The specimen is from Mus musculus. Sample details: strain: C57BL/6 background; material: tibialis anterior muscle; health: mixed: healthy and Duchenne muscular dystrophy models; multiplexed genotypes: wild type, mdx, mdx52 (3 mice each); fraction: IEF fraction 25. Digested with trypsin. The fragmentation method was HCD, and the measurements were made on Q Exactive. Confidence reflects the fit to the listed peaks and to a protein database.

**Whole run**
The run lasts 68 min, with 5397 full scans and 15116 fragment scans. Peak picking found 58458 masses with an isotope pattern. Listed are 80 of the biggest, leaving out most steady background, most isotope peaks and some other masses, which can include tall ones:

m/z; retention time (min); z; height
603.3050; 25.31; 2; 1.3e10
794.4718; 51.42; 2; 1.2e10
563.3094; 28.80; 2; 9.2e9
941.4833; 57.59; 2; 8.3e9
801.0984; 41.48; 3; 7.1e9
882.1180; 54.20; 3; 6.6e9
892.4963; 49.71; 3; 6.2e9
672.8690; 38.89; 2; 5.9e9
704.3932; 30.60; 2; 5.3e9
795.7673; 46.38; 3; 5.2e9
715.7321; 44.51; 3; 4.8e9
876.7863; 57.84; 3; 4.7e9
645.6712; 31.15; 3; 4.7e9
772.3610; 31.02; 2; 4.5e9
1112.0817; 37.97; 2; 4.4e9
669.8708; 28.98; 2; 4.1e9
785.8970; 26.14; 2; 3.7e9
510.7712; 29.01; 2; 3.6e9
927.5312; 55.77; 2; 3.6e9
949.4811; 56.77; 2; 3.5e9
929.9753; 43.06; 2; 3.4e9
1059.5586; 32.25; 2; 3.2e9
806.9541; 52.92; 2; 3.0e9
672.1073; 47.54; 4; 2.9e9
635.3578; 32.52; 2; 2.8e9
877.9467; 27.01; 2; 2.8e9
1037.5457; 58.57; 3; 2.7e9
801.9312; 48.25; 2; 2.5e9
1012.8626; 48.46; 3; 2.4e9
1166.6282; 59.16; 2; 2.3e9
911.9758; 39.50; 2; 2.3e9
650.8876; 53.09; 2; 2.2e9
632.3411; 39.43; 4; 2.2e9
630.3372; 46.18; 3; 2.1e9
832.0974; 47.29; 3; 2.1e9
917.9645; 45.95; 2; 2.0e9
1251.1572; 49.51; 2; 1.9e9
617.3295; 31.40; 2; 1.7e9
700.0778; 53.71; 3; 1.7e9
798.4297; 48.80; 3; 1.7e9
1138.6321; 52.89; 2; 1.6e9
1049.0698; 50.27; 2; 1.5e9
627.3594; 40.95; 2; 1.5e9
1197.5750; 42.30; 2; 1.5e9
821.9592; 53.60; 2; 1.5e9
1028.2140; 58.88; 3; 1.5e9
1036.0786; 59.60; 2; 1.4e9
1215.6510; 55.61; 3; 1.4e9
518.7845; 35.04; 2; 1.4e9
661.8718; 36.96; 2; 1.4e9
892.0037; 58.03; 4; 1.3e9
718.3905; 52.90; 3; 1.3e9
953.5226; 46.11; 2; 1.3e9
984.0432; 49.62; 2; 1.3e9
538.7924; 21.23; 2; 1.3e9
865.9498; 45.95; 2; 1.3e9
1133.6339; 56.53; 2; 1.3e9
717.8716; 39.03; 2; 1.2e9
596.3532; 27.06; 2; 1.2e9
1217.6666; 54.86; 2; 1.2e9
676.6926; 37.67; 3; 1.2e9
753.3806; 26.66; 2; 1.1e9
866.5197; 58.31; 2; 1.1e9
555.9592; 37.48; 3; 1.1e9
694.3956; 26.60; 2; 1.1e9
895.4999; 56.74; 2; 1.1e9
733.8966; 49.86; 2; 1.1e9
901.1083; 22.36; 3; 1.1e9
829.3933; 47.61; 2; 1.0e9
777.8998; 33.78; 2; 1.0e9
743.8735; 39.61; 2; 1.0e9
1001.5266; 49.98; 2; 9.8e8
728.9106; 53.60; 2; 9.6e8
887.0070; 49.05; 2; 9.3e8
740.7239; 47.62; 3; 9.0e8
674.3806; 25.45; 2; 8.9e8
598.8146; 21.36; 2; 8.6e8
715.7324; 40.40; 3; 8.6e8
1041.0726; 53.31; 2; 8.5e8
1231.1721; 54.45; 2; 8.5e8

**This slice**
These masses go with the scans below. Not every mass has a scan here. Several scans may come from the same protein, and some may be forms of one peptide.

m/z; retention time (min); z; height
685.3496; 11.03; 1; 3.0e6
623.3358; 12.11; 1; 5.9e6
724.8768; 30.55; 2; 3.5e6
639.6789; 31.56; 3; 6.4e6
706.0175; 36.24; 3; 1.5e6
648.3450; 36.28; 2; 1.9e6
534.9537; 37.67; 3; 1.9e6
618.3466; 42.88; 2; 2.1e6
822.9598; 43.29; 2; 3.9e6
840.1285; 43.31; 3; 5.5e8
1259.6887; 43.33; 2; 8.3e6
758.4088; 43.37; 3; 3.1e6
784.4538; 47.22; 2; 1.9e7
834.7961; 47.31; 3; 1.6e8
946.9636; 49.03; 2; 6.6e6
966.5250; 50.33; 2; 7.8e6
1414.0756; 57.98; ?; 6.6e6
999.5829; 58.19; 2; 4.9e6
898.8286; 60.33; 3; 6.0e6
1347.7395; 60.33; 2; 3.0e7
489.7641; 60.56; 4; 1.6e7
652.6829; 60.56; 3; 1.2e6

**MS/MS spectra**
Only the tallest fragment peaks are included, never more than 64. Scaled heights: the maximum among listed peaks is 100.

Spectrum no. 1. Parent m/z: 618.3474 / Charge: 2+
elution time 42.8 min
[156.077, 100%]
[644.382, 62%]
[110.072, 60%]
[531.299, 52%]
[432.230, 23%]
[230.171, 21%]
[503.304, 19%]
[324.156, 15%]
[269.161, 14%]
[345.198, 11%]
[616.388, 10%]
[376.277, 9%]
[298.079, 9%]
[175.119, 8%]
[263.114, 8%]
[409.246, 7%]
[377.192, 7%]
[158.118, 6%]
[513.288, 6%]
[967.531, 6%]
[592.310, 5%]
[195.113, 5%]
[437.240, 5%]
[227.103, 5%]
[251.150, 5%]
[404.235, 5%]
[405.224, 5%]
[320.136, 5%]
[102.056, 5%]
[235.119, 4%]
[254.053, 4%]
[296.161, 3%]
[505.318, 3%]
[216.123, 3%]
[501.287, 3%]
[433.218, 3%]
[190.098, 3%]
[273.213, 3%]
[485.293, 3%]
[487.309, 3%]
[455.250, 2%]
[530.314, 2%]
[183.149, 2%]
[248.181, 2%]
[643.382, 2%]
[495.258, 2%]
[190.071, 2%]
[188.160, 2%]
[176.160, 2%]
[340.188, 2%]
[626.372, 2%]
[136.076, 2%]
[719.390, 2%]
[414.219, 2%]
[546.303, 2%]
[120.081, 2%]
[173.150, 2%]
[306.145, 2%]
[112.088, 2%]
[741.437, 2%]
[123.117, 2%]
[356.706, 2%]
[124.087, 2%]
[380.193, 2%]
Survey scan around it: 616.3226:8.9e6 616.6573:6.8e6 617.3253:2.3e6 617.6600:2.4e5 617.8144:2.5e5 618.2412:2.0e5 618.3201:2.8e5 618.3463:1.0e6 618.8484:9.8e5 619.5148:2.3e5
Ion assignments: y1 at 156.077, y2 at 269.161, y4 at 495.258, y5 at 592.310, b1 at 345.198, b2 at 432.230, b3 at 531.299, b4 at 644.382, b5 at 741.437, b7 at 967.531, y2-H2O at 251.150, y3-H2O at 380.193, b2-H2O at 414.219, b3-H2O at 513.288, b4-H2O at 626.372, a2 at 404.235, a3 at 503.304, a4 at 616.388, PP internal at 195.113, PE internal at 227.103, PPE-H2O internal at 306.145, PPE internal at 324.156, PEI internal at 340.188, LPPE internal at 437.240, immonium E at 102.056, immonium H at 110.072, cleaved tag at 230.171
Interpretation: [TMT6plex]-DSVLPPEIH
Reliability: 99%
Protein: Immunity-related GTPase family M protein 3 (Igtp, Q9DCE9)

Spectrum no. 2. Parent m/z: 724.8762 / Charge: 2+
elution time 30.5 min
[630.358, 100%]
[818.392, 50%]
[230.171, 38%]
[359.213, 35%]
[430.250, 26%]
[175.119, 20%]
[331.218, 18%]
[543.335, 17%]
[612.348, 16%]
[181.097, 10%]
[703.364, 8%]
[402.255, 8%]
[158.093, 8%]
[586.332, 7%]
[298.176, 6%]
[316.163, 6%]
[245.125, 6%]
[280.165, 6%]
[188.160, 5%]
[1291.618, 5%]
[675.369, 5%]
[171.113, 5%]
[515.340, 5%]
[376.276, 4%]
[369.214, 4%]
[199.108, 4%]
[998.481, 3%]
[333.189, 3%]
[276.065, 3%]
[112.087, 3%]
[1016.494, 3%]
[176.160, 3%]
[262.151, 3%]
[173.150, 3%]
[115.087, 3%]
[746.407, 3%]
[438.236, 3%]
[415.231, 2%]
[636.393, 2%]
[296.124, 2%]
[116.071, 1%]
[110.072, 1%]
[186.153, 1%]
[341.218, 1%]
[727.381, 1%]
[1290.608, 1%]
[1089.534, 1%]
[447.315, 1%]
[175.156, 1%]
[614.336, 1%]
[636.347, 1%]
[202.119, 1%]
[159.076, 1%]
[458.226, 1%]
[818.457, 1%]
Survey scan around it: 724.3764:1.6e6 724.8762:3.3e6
Ion assignments: y1 at 175.119, y2 at 331.218, y3 at 402.255, y5 at 630.358, y9 at 1089.534, b1 at 359.213, b5 at 818.392, y1-NH3 at 158.093, y5-H2O at 612.348, VA internal at 171.113, immonium R-NH3 at 112.087, cleaved tag at 230.171
Interpretation: [TMT6plex]-EQMEAEVARR isolated at M+1
Reliability: 25%
Protein: Axin-1 (Axin1, O35625), if the peptide is right

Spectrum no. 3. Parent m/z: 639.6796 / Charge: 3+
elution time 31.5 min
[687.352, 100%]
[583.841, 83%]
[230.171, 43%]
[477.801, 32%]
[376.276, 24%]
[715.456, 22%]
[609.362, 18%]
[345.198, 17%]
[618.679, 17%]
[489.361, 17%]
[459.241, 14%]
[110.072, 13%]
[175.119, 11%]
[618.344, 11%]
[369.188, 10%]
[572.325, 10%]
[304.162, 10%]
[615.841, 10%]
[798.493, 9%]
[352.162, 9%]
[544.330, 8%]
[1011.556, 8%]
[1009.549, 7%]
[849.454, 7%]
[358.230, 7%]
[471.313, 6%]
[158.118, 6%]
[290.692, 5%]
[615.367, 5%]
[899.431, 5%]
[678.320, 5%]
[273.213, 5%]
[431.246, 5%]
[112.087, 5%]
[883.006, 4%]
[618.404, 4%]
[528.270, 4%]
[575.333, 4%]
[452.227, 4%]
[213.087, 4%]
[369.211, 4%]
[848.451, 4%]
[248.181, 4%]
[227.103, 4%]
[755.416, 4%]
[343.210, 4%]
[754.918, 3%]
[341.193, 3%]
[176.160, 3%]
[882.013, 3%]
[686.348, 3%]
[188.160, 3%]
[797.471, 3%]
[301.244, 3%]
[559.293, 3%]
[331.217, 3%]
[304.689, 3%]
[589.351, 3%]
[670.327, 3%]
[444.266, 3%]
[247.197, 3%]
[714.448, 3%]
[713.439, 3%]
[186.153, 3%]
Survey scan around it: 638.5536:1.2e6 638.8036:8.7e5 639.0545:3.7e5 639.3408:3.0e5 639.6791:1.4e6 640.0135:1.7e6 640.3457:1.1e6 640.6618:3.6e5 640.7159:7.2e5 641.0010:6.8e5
Ion assignments: y1 at 376.276, y2 at 489.361, y3 at 618.404, y4 at 715.456, y4^2+ at 358.230, y8^2+ at 615.841, b1 at 345.198, b2 at 459.241, b3 at 572.325, b4 at 687.352, b6 at 899.431, b7^2+ at 528.270, y5-CH4SO at 798.493, y8-CH4SO^2+ at 583.841, b4-NH3 at 670.327, a2 at 431.246, a3 at 544.330, precursor-CH4SO^3+ at 618.344, PDR internal at 369.188, immonium R-NH3 at 112.087, cleaved tag at 230.171, precursor-CH4SO^3+ isotope at 618.679
Interpretation: [TMT6plex]-N[Deamidated]NLDPDRM[Oxidation]PEIK[TMT6plex]
Reliability: 95%
Protein: Ecto-ADP-ribosyltransferase 3 (Art3, Q8R2G4)

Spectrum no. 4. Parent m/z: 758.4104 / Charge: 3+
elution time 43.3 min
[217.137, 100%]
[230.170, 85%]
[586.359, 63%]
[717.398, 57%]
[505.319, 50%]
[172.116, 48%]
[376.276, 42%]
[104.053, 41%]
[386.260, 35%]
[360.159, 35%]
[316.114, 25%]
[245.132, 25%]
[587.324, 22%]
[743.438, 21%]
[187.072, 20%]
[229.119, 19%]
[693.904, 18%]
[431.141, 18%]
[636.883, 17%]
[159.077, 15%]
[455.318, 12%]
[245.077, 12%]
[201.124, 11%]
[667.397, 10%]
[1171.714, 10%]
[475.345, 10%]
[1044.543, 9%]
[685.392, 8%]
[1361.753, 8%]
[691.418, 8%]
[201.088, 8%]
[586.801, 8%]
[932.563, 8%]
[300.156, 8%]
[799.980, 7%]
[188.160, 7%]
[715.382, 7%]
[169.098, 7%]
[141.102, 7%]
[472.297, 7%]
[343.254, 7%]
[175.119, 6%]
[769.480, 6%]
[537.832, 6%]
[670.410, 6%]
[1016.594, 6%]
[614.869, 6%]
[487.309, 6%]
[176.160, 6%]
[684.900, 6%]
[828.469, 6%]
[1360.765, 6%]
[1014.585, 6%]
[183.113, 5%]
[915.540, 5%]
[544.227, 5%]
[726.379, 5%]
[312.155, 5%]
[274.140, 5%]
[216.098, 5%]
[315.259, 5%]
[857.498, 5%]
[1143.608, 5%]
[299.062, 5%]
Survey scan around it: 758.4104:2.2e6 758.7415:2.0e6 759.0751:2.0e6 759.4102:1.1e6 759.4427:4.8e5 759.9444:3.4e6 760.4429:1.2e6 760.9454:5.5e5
Ion assignments: y1 at 376.276, y2 at 505.319, y4 at 717.398, y5^2+ at 537.832, y6 at 1171.714, y6^2+ at 586.359, y7^2+ at 636.883, y8^2+ at 693.904, y9^2+ at 743.438, y10^2+ at 799.980, y11^2+ at 857.498, b2 at 245.132, b3 at 360.159, y2-H2O at 487.309, y8-H2O^2+ at 684.900, y8-NH3^2+ at 685.392, a2 at 217.137, DA-CO internal at 159.077, DA internal at 187.072, AE internal at 201.088, LD-CO internal at 201.124, NT internal at 216.098, LD internal at 229.119, ED internal at 245.077, LDA internal at 300.156, DAE internal at 316.114, DAED internal at 431.141, PK[TMT6plex] internal at 455.318, PK[TMT6plex]PD internal at 667.397, NTPK[TMT6plex] internal at 670.410, immonium M at 104.053, cleaved tag at 230.170
Interpretation: MLDAEDIVNTPK[TMT6plex]PDEK[TMT6plex]
Reliability: 99%
Protein: Alpha-actinin-3 (Actn3, O88990)

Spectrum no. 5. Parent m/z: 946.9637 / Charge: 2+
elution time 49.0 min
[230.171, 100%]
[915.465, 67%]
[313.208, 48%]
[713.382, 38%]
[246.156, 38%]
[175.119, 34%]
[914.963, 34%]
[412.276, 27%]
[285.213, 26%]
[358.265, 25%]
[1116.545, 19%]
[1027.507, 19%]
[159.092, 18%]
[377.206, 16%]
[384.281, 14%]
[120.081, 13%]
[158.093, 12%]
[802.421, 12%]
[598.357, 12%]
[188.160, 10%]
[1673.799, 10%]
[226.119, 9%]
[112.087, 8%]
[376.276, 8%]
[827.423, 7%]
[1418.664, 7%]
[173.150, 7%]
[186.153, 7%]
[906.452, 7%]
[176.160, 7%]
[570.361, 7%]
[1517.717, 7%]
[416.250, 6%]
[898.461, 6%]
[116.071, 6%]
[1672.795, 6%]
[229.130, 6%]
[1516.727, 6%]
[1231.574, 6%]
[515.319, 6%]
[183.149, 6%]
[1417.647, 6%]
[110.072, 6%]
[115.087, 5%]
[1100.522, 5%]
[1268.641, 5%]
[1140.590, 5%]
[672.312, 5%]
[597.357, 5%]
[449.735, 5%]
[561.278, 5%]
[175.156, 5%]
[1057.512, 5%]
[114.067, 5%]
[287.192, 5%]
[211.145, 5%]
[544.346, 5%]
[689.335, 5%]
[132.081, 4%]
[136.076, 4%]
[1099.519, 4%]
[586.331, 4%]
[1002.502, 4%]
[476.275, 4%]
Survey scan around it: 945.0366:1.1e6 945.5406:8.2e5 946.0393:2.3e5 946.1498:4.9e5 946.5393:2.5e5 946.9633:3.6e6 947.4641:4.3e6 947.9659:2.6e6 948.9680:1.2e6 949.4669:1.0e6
Ion assignments: y1 at 175.119, y2 at 246.156, y4 at 561.278, y5 at 689.335, y6 at 802.421, y8 at 1002.502, y9 at 1116.545, y10 at 1231.574, y11 at 1417.647, y12 at 1516.727, b1 at 377.206, b2 at 476.275, y1-NH3 at 158.093, y2-NH3 at 229.130, y5-NH3 at 672.312, y9-NH3 at 1099.519, b2-CH4SO at 412.276, b3-CH4SO at 598.357, b4-CH4SO at 713.382, b5-CH4SO at 827.423, b6-CH4SO at 898.461, b7-CH4SO at 1027.507, b8-CH4SO at 1140.590, b9-CH4SO at 1268.641, precursor-CH4SO^2+ at 914.963, immonium R-NH3 at 112.087, immonium W at 159.092, cleaved tag at 230.171, precursor-CH4SO^2+ isotope at 915.465, y9-NH3 isotope at 1100.522, y12 isotope at 1517.717
Interpretation: [TMT6plex]-M[Oxidation]VWDNAEIQWEAR
Reliability: 99%
Protein: Ecto-ADP-ribosyltransferase 3 (Art3, Q8R2G4)

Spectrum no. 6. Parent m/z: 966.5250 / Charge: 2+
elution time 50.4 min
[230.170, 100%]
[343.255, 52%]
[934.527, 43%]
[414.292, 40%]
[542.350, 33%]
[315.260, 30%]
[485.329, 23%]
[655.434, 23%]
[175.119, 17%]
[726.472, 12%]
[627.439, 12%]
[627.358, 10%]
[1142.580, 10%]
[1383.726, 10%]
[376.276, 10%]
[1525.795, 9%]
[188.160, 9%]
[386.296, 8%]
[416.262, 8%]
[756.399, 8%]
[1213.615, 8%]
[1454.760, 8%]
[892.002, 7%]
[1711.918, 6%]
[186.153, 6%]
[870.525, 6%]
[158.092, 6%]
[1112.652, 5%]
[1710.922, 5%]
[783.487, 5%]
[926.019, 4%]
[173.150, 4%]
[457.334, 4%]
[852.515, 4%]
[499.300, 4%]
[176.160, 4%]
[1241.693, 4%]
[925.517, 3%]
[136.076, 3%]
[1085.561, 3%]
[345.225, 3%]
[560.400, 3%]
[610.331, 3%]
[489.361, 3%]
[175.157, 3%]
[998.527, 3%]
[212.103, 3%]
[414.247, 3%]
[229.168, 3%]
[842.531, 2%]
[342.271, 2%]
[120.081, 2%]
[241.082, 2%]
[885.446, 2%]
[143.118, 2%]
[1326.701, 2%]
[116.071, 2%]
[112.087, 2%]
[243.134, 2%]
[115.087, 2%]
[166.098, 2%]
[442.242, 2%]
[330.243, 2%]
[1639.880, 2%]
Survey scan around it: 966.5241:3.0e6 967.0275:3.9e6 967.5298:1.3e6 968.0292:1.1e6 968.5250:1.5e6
Ion assignments: y1 at 175.119, y3 at 345.225, y4 at 416.262, b1 at 343.255, b2 at 414.292, b3 at 485.329, b4 at 542.350, b5 at 655.434, b6 at 726.472, b7 at 783.487, b8 at 870.525, b10 at 1112.652, b11 at 1241.693, y1-NH3 at 158.092, y5-CH4SO at 499.300, y6-CH4SO at 627.358, y7-CH4SO at 756.399, y8-CH4SO at 885.446, y9-CH4SO at 998.527, y10-CH4SO at 1085.561, y11-CH4SO at 1142.580, y12-CH4SO at 1213.615, y13-CH4SO at 1326.701, y14-CH4SO at 1383.726, y15-CH4SO at 1454.760, y16-CH4SO at 1525.795, b8-H2O at 852.515, a1 at 315.260, a2 at 386.296, a3 at 457.334, a5 at 627.439, a8 at 842.531, precursor-CH4SO^2+ at 934.527, LE internal at 243.134, immonium R-NH3 at 112.087, cleaved tag at 230.170
Interpretation: [TMT6plex]-LAAGLAGSLEEQM[Oxidation]AGLR
Reliability: 99%
Protein: Alpha-actinin-3 (Actn3, O88990)

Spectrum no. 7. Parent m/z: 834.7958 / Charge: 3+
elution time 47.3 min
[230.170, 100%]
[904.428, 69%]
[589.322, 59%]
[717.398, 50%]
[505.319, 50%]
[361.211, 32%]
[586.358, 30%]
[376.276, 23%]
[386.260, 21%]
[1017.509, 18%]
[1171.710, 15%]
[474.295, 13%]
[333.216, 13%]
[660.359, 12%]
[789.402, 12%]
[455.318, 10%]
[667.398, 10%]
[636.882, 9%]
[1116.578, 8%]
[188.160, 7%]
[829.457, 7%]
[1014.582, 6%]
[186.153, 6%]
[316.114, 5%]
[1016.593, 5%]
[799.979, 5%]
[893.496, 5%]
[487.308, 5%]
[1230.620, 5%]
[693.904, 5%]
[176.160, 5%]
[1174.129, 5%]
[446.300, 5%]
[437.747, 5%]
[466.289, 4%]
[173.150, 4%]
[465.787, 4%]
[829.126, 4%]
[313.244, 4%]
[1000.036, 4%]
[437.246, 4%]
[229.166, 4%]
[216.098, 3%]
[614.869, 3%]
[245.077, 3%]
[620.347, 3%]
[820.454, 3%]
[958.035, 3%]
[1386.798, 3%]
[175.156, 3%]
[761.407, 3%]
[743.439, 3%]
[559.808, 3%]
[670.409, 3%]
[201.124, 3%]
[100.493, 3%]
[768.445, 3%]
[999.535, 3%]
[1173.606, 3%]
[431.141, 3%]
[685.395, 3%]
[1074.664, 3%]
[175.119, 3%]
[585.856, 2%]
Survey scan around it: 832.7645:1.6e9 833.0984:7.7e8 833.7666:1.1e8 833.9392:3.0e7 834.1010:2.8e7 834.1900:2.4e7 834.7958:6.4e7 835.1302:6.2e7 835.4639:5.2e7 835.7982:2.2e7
Compared with scan 4, this peptide measures about 229.16 Da heavier. The peaks in common include that scan's y2, y4, y6, y6^2+, y7^2+, y8^2+, y9^2+ and y10^2+. Moved by the same mass: that scan's b2 to 474.295, b3 to 589.322.
Ion assignments: y1 at 376.276, y2 at 505.319, y3 at 620.347, y4 at 717.398, y5 at 1074.664, y6 at 1171.710, y6^2+ at 586.358, y7^2+ at 636.882, y8 at 1386.798, y8^2+ at 693.904, y9^2+ at 743.439, y10^2+ at 799.979, b1 at 361.211, b2 at 474.295, b3 at 589.322, b4 at 660.359, b5 at 789.402, b6 at 904.428, b7 at 1017.509, b8 at 1116.578, b9 at 1230.620, b12^2+ at 893.496, b14^2+ at 999.535, y2-H2O at 487.308, y8-NH3^2+ at 685.395, a1 at 333.216, a2 at 446.300, a5 at 761.407, precursor-NH3^3+ at 829.126, NT internal at 216.098, ED internal at 245.077, DAE internal at 316.114, DAED internal at 431.141, PK[TMT6plex] internal at 455.318, PK[TMT6plex]PD internal at 667.398, NTPK[TMT6plex] internal at 670.409, cleaved tag at 230.170, precursor-NH3^3+ isotope at 829.457, b14^2+ isotope at 1000.036
Interpretation: [TMT6plex]-MLDAEDIVNTPK[TMT6plex]PDEK[TMT6plex]
Reliability: 99%
Protein: Alpha-actinin-3 (Actn3, O88990)

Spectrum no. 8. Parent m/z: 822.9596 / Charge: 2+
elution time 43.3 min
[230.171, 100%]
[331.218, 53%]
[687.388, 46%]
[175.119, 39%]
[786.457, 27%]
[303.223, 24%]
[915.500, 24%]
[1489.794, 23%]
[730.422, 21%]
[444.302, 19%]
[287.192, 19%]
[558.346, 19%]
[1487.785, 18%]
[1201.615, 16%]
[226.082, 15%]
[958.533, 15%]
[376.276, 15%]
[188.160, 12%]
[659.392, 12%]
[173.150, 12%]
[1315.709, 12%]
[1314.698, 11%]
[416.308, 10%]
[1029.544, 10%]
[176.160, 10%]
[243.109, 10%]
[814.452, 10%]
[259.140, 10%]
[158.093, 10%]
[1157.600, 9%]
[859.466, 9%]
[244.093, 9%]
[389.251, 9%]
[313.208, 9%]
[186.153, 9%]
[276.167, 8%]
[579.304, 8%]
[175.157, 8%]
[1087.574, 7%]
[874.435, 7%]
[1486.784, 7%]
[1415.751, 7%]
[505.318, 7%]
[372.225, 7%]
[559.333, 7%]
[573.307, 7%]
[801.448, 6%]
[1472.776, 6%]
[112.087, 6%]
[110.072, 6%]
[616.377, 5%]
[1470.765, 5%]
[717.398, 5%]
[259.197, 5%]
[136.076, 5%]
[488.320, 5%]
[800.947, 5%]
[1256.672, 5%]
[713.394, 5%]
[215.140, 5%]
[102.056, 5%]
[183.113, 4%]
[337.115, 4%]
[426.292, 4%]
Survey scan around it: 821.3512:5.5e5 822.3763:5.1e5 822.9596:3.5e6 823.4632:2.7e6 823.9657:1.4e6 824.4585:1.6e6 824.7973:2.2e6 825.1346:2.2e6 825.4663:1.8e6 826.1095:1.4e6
Ion assignments: y1 at 175.119, y2 at 276.167, y3 at 389.251, y4 at 488.320, y5 at 616.377, y6 at 730.422, y7 at 859.466, y8 at 958.533, y9 at 1087.574, y10 at 1201.615, y11 at 1314.698, b1 at 331.218, b2 at 444.302, b3 at 558.346, b4 at 687.388, b5 at 786.457, b6 at 915.500, b7 at 1029.544, b8 at 1157.600, b9 at 1256.672, y1-NH3 at 158.093, y2-NH3 at 259.140, y3-NH3 at 372.225, y6-NH3 at 713.394, b2-H2O at 426.292, a1 at 303.223, a2 at 416.308, a4 at 659.392, precursor-NH3^2+ at 814.452, LT internal at 215.140, NE-H2O internal at 226.082, NQ internal at 243.109, NE internal at 244.093, immonium E at 102.056, immonium R-NH3 at 112.087, cleaved tag at 230.171, y11 isotope at 1315.709
Interpretation: [TMT6plex]-TINEVENQVLTR
Reliability: 99%
Protein: Alpha-actinin-3 (Actn3, O88990)

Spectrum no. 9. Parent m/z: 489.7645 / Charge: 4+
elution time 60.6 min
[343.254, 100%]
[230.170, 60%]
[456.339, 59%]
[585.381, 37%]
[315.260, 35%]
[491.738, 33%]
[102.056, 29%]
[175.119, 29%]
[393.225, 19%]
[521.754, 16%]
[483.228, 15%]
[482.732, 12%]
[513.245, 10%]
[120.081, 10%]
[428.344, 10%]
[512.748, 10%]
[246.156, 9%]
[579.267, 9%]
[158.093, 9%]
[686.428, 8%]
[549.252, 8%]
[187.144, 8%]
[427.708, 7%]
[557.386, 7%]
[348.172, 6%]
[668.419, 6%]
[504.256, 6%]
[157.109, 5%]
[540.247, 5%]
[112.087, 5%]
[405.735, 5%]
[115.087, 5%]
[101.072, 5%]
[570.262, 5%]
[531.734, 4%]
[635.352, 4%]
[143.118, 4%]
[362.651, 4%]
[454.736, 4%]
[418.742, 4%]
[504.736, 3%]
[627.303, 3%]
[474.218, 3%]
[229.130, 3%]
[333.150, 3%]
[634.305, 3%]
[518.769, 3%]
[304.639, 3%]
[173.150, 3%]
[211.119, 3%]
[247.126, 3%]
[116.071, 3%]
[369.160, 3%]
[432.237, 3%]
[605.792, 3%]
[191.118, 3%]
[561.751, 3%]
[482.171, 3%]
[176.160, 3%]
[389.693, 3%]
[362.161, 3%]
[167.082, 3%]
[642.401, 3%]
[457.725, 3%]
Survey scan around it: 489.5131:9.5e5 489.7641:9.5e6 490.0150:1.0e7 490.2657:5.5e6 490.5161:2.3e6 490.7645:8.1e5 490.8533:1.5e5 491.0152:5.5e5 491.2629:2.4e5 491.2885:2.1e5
Ion assignments: y1 at 175.119, y2 at 246.156, y3 at 393.225, y7^2+ at 457.725, y8^2+ at 521.754, y9^2+ at 579.267, b1 at 343.254, b2 at 456.339, b3 at 585.381, b4 at 686.428, y1-H2O at 157.109, y1-NH3 at 158.093, y2-NH3 at 229.130, y8-H2O^2+ at 512.748, y8-NH3^2+ at 513.245, y9-H2O^2+ at 570.262, b4-H2O at 668.419, a1 at 315.260, a2 at 428.344, a3 at 557.386, immonium Q at 101.072, immonium E at 102.056, immonium R-NH3 at 112.087, immonium F at 120.081, cleaved tag at 230.170
Interpretation: [TMT6plex]-LLETIDQLQLEFAR with a calcium ion in place of two protons (+37.947 Da); the site is not settled
Reliability: 90%
Protein: Alpha-actinin-3 (Actn3, O88990)

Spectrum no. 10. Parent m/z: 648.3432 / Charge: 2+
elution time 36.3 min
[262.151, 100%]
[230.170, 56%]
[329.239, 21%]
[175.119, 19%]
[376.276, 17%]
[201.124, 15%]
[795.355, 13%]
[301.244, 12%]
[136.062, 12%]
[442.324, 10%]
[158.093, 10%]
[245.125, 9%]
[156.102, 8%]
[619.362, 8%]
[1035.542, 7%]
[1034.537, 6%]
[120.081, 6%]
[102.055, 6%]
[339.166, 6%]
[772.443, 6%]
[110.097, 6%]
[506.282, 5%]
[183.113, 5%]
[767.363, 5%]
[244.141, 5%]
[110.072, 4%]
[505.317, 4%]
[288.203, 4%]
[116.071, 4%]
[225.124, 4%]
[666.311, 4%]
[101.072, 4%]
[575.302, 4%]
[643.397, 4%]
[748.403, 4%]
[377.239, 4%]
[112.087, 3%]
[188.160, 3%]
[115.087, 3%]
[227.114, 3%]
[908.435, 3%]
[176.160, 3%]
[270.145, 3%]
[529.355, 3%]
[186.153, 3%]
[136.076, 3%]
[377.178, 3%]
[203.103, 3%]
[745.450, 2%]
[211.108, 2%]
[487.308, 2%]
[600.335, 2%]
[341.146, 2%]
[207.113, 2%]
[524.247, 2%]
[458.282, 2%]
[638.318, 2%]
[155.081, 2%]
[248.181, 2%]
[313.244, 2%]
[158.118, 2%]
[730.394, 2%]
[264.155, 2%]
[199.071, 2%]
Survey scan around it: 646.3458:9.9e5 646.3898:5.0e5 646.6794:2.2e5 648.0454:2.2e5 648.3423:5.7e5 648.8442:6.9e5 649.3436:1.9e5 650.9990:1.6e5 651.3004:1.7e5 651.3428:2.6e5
Ion assignments: y1 at 175.119, y2 at 262.151, y3 at 377.178, y4 at 524.247, b1 at 329.239, b2 at 442.324, b3 at 529.355, b4 at 643.397, b5 at 772.443, b7 at 1034.537, y1-NH3 at 158.093, y2-H2O at 244.141, y2-NH3 at 245.125, a1 at 301.244, IS-H2O internal at 183.113, IS internal at 201.124, immonium E at 102.055, immonium R-NH3 at 112.087, immonium F at 120.081, cleaved tag at 230.170, b7 isotope at 1035.542
Interpretation: [TMT6plex]-VISNEFN[Deamidated]SR
Reliability: 99%
Protein: Ubiquitin-protein ligase E3A (Ube3a, O08759)

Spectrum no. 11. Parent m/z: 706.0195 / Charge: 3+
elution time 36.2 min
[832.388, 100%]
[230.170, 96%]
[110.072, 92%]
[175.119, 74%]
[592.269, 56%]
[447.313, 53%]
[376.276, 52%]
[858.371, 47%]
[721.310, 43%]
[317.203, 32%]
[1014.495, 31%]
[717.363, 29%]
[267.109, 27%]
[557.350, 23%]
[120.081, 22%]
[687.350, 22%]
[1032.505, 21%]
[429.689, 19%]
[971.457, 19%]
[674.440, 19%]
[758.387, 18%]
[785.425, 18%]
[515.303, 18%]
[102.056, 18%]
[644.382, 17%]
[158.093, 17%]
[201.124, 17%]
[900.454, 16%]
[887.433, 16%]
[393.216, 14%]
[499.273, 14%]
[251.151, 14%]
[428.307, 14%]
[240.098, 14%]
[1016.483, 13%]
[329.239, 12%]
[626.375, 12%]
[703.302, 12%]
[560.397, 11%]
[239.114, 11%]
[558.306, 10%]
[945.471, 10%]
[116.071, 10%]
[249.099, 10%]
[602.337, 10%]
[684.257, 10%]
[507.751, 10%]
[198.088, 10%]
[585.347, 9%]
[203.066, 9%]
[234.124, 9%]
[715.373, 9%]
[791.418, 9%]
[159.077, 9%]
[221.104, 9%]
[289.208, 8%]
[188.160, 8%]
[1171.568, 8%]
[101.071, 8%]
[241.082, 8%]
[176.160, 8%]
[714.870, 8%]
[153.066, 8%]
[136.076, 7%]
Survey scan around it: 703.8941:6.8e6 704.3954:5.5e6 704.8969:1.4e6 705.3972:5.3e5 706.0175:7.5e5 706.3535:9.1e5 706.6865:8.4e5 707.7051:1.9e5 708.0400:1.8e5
Ion assignments: y1 at 175.119, y5 at 592.269, y6 at 721.310, y7 at 858.371, y7^2+ at 429.689, y8 at 971.457, y10 at 1171.568, b1 at 317.203, b3 at 515.303, b4 at 602.337, b5 at 717.363, b6 at 832.388, b7 at 945.471, b8 at 1032.505, y1-NH3 at 158.093, y6-H2O at 703.302, b8-H2O at 1014.495, a1 at 289.208, IS internal at 201.124, SD internal at 203.066, HE-CO internal at 239.114, HE-H2O internal at 249.099, LH internal at 251.151, HE internal at 267.109, immonium Q at 101.071, immonium E at 102.056, immonium H at 110.072, cleaved tag at 230.170
Interpretation: [TMT6plex]-SPTSDDISLLHESQSDR
Reliability: 99%
Protein: RING finger protein 11 (Rnf11, Q9QYK7)

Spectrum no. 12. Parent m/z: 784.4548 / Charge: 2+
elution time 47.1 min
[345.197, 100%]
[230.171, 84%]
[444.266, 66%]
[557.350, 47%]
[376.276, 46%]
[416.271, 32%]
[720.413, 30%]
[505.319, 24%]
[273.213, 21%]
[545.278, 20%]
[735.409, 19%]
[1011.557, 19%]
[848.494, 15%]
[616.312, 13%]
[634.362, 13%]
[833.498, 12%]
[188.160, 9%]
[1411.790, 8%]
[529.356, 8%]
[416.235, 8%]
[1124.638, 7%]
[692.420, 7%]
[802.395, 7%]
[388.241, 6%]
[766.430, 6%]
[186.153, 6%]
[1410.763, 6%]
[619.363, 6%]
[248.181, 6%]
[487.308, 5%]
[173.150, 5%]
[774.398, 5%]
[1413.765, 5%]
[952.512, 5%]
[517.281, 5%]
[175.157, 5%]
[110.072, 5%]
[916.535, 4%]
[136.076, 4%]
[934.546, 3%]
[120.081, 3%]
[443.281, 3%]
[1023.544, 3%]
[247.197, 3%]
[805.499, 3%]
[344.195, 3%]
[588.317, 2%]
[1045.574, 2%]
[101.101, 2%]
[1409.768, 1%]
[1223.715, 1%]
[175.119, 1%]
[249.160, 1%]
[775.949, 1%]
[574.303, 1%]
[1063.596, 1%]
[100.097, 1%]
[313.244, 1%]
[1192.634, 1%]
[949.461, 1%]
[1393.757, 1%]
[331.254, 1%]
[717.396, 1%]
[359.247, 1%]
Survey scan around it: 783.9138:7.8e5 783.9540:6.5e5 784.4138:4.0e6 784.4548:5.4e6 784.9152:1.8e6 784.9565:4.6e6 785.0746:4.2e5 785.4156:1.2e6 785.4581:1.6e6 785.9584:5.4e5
Ion assignments: y1 at 376.276, y2 at 505.319, y3 at 634.362, y4 at 735.409, y5 at 848.494, y6 at 1011.557, y7 at 1124.638, y8 at 1223.715, b1 at 345.197, b2 at 444.266, b3 at 557.350, b4 at 720.413, b5 at 833.498, b6 at 934.546, b7 at 1063.596, b8 at 1192.634, y1-NH3 at 359.247, y2-H2O at 487.308, y4-H2O at 717.396, y5-NH3^2+ at 416.235, b6-H2O at 916.535, b7-H2O at 1045.574, a2 at 416.271, a3 at 529.356, a4 at 692.420, a5 at 805.499, immonium Y at 136.076, cleaved tag at 230.171
Interpretation: [TMT6plex]-DVIYLTEEK[TMT6plex]
Reliability: 99%
Protein: Ubiquitin-protein ligase E3A (Ube3a, O08759)

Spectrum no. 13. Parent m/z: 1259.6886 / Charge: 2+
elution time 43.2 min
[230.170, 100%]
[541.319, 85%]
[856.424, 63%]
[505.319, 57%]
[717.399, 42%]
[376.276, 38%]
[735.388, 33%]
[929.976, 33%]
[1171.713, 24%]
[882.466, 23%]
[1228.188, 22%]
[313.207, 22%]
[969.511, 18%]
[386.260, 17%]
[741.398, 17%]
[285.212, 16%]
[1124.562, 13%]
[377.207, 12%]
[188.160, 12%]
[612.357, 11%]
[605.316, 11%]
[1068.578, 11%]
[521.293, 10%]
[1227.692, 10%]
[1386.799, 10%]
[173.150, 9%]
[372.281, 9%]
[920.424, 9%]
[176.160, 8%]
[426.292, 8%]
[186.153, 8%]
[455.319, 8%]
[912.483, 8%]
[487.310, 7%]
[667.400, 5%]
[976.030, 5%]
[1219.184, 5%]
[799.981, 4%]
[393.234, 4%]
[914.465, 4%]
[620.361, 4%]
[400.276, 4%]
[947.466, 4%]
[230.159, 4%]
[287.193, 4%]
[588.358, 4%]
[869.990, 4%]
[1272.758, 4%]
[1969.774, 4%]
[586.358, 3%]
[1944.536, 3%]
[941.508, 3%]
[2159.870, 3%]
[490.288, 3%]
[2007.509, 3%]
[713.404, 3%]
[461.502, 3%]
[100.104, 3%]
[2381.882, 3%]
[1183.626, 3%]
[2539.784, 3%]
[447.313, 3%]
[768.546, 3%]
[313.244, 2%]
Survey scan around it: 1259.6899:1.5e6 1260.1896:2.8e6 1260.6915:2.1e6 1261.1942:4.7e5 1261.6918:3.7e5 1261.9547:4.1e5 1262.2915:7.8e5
Relative to scan 7, the neutral mass is about 16.00 Da heavier. The peaks in common include scan 7's y1, y2, y4, y6, y8 and y10^2+. Moved by the same mass: scan 7's b1 to 377.207, b2 to 490.288, b3 to 605.316, b6 to 920.424.
Ion assignments: y1 at 376.276, y2 at 505.319, y4 at 717.399, y6 at 1171.713, y7 at 1272.758, y8 at 1386.799, y10^2+ at 799.981, b1 at 377.207, b2 at 490.288, b3 at 605.316, b6 at 920.424, y2-H2O at 487.310, b2-CH4SO at 426.292, b3-CH4SO at 541.319, b4-CH4SO at 612.357, b5-CH4SO at 741.398, b6-CH4SO at 856.424, b7-CH4SO at 969.511, b8-CH4SO at 1068.578, b13-NH3^2+ at 941.508, precursor-CH4SO^2+ at 1227.692, PK[TMT6plex]PD internal at 667.400, cleaved tag at 230.170, precursor-CH4SO^2+ isotope at 1228.188
Interpretation: [TMT6plex]-M[Oxidation]LDAEDIVNTPK[TMT6plex]PDEK[TMT6plex]
Reliability: 99%
Protein: Alpha-actinin-3 (Actn3, O88990)

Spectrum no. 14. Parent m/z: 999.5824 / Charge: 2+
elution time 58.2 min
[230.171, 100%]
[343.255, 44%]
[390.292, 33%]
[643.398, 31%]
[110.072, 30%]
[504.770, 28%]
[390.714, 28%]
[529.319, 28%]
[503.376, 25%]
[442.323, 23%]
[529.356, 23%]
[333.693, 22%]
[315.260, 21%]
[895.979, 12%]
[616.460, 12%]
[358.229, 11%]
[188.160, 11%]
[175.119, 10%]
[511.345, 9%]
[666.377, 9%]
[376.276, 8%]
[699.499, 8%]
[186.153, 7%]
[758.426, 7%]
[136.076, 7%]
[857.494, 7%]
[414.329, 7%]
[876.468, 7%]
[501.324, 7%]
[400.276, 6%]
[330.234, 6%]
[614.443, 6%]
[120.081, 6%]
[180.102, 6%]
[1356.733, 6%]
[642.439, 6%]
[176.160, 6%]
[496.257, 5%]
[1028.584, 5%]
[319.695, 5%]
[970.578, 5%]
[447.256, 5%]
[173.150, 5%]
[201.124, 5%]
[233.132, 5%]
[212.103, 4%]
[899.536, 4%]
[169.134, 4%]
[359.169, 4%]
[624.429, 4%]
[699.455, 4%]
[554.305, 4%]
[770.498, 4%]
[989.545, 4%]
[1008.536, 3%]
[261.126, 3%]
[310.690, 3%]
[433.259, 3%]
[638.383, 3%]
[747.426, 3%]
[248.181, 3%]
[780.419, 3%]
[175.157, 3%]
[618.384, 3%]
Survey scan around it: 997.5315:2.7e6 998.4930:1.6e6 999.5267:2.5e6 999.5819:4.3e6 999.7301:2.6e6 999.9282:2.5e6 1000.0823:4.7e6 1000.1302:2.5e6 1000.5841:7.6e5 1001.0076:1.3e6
Ion assignments: y1 at 376.276, y4 at 643.398, y5 at 758.426, y6 at 857.494, y7 at 970.578, y11 at 1356.733, b1 at 343.255, b2 at 442.323, b3 at 529.356, b4 at 642.439, b5 at 699.455, b6 at 770.498, b7 at 899.536, b8 at 1028.584, b3-H2O at 511.345, b4-H2O at 624.429, a1 at 315.260, a2 at 414.329, a4 at 614.443, cleaved tag at 230.171
Interpretation: [TMT6plex]-LVSIGAEEIVDGN[Ammonia-loss]LK[TMT6plex]
Reliability: 70%
Protein: Alpha-actinin-3 (Actn3, O88990), if the peptide is right

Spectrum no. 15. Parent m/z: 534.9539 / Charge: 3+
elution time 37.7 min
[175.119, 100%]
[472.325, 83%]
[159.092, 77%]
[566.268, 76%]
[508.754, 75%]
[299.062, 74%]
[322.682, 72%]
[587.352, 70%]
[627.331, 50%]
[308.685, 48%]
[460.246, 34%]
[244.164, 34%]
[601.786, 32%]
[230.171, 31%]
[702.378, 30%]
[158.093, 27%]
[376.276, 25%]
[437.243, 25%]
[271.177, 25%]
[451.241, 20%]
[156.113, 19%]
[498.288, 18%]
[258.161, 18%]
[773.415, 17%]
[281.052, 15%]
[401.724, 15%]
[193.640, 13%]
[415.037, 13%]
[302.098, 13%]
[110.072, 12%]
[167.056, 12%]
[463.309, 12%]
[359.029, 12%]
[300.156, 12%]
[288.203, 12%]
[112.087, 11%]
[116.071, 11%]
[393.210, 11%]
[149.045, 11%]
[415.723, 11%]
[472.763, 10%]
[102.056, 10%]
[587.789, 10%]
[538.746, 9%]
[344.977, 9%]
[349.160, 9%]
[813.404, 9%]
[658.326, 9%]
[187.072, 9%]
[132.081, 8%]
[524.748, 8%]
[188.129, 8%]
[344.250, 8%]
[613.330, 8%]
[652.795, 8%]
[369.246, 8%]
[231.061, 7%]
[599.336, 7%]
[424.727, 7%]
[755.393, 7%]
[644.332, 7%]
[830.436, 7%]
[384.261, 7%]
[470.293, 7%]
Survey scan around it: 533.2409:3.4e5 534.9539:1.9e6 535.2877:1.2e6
Ion assignments: y1 at 175.119, y2 at 288.203, y4 at 472.325, y5 at 587.352, y6 at 702.378, y7 at 773.415, b1^2+ at 193.640, b2^2+ at 258.161, b3^2+ at 322.682, b4 at 830.436, b4^2+ at 415.723, b5^2+ at 451.241, b6^2+ at 508.754, b7^2+ at 566.268, b8^2+ at 601.786, b9^2+ at 658.326, y1-NH3 at 158.093, y2-NH3 at 271.177, y3-NH3 at 384.261, b2-NH3 at 498.288, b3-NH3 at 627.331, b4-NH3 at 813.404, AN[Deamidated] internal at 187.072, N[Deamidated]D internal at 231.061, DAL internal at 300.156, AN[Deamidated]D internal at 302.098, immonium E at 102.056, immonium R-NH3 at 112.087, immonium W at 159.092, cleaved tag at 230.171
Interpretation: [TMT6plex]-REEWAN[Deamidated]DALLR
Reliability: 99%
Protein: Ecto-ADP-ribosyltransferase 3 (Art3, Q8R2G4)

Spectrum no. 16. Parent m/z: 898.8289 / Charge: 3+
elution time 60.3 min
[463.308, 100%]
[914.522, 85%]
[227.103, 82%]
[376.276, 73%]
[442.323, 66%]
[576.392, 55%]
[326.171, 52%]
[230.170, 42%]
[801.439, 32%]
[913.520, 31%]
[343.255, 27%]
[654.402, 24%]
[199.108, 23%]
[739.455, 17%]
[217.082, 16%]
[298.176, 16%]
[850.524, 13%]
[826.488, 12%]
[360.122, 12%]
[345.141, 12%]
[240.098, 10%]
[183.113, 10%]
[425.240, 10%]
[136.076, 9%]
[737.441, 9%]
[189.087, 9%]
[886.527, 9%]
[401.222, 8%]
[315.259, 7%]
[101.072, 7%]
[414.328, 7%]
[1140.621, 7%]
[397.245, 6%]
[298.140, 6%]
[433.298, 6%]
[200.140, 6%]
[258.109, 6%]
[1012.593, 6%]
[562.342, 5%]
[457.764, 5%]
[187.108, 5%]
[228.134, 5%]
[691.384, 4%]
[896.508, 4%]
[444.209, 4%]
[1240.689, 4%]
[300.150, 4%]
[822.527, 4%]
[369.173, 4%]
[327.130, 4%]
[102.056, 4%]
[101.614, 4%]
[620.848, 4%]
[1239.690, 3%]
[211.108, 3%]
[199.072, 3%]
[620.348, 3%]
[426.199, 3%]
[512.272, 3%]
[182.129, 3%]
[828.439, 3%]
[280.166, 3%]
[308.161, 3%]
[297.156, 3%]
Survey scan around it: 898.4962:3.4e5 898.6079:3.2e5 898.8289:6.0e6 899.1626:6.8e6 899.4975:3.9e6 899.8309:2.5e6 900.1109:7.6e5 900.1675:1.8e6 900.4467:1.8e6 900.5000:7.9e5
Ion assignments: y1 at 376.276, y2 at 463.308, y3 at 576.392, y4 at 739.455, y5 at 826.488, y6 at 913.520, y7 at 1012.593, b1 at 343.255, b2 at 442.323, b4 at 654.402, b5 at 801.439, b6 at 914.522, b8 at 1140.621, b9 at 1239.690, b5-CH4SO at 737.441, b6-CH4SO at 850.524, b6-H2O at 896.508, a1 at 315.259, a2 at 414.328, a6 at 886.527, VS internal at 187.108, SE-CO internal at 189.087, SE-H2O internal at 199.072, PE-CO internal at 199.108, QV-CO internal at 200.140, SE internal at 217.082, PE internal at 227.103, QV internal at 228.134, EQ-H2O internal at 240.098, EQ internal at 258.109, PEV-H2O internal at 308.161, PEV internal at 326.171, SEQ-H2O internal at 327.130, SEQ internal at 345.141, PDM[Oxidation] internal at 360.122, PEVV internal at 425.240, VSEQ internal at 444.209, PEVVS internal at 512.272, immonium Q at 101.072, immonium E at 102.056, immonium Y at 136.076, cleaved tag at 230.170, b9 isotope at 1240.689
Interpretation: [TMT6plex]-LVPDM[Oxidation]IPEVVSEQVSSYLSK[TMT6plex]
Reliability: 99%
Protein: Cytosolic non-specific dipeptidase (Cndp2, Q9D1A2)

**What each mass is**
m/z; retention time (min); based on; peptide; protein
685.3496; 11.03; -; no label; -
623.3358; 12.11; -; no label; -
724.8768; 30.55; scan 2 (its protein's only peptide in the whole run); [TMT6plex]-EQMEAEVARR isolated at M+1 (only a guess); Axin1, if the peptide is right (rests on one peptide)
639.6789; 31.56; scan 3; [TMT6plex]-N[Deamidated]NLDPDRM[Oxidation]PEIK[TMT6plex]; Art3
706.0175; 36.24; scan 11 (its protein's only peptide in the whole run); [TMT6plex]-SPTSDDISLLHESQSDR; Rnf11 (rests on one peptide)
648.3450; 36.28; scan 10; [TMT6plex]-VISNEFN[Deamidated]SR; Ube3a
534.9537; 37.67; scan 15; [TMT6plex]-REEWAN[Deamidated]DALLR; Art3
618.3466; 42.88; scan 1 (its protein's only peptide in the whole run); [TMT6plex]-DSVLPPEIH; Igtp (rests on one peptide)
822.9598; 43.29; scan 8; [TMT6plex]-TINEVENQVLTR; Actn3
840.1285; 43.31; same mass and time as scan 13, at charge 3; [TMT6plex]-M[Oxidation]LDAEDIVNTPK[TMT6plex]PDEK[TMT6plex]; Actn3
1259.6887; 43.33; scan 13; [TMT6plex]-M[Oxidation]LDAEDIVNTPK[TMT6plex]PDEK[TMT6plex]; Actn3
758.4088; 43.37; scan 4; MLDAEDIVNTPK[TMT6plex]PDEK[TMT6plex]; Actn3
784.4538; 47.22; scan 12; [TMT6plex]-DVIYLTEEK[TMT6plex]; Ube3a
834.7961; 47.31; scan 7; [TMT6plex]-MLDAEDIVNTPK[TMT6plex]PDEK[TMT6plex]; Actn3
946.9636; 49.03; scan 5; [TMT6plex]-M[Oxidation]VWDNAEIQWEAR; Art3
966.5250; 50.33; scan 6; [TMT6plex]-LAAGLAGSLEEQM[Oxidation]AGLR; Actn3
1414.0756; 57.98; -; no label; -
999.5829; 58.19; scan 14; [TMT6plex]-LVSIGAEEIVDGN[Ammonia-loss]LK[TMT6plex] (uncertain); Actn3, if the peptide is right
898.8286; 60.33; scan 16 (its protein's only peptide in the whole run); [TMT6plex]-LVPDM[Oxidation]IPEVVSEQVSSYLSK[TMT6plex]; Cndp2 (rests on one peptide)
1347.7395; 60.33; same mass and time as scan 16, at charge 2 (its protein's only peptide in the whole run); [TMT6plex]-LVPDM[Oxidation]IPEVVSEQVSSYLSK[TMT6plex]; Cndp2 (rests on one peptide)
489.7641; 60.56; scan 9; [TMT6plex]-LLETIDQLQLEFAR with a calcium ion in place of two protons (+37.947 Da); the site is not settled; Actn3
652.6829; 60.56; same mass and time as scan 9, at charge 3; [TMT6plex]-LLETIDQLQLEFAR, carrying a calcium ion in place of two protons (+37.947 Da) at an undetermined site; Actn3

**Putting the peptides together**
- Scans 3, 5 and 15: 3 peptides of Ecto-ADP-ribosyltransferase 3 (Art3, Q8R2G4). These scans cover residues 57-80 and 294-305 of its 371 residues.
- Scans 4, 6, 7, 8, 9 and 13: 4 peptides of Alpha-actinin-3 (Actn3, O88990). These scans cover residues 234-249, 516-529, 669-685 and 740-751 of its 900 residues. Scan 14 may belong here too.
- Scans 10 and 12: 2 peptides of Ubiquitin-protein ligase E3A (Ube3a, O08759). These scans cover residues 119-127 and 346-354 of its 870 residues.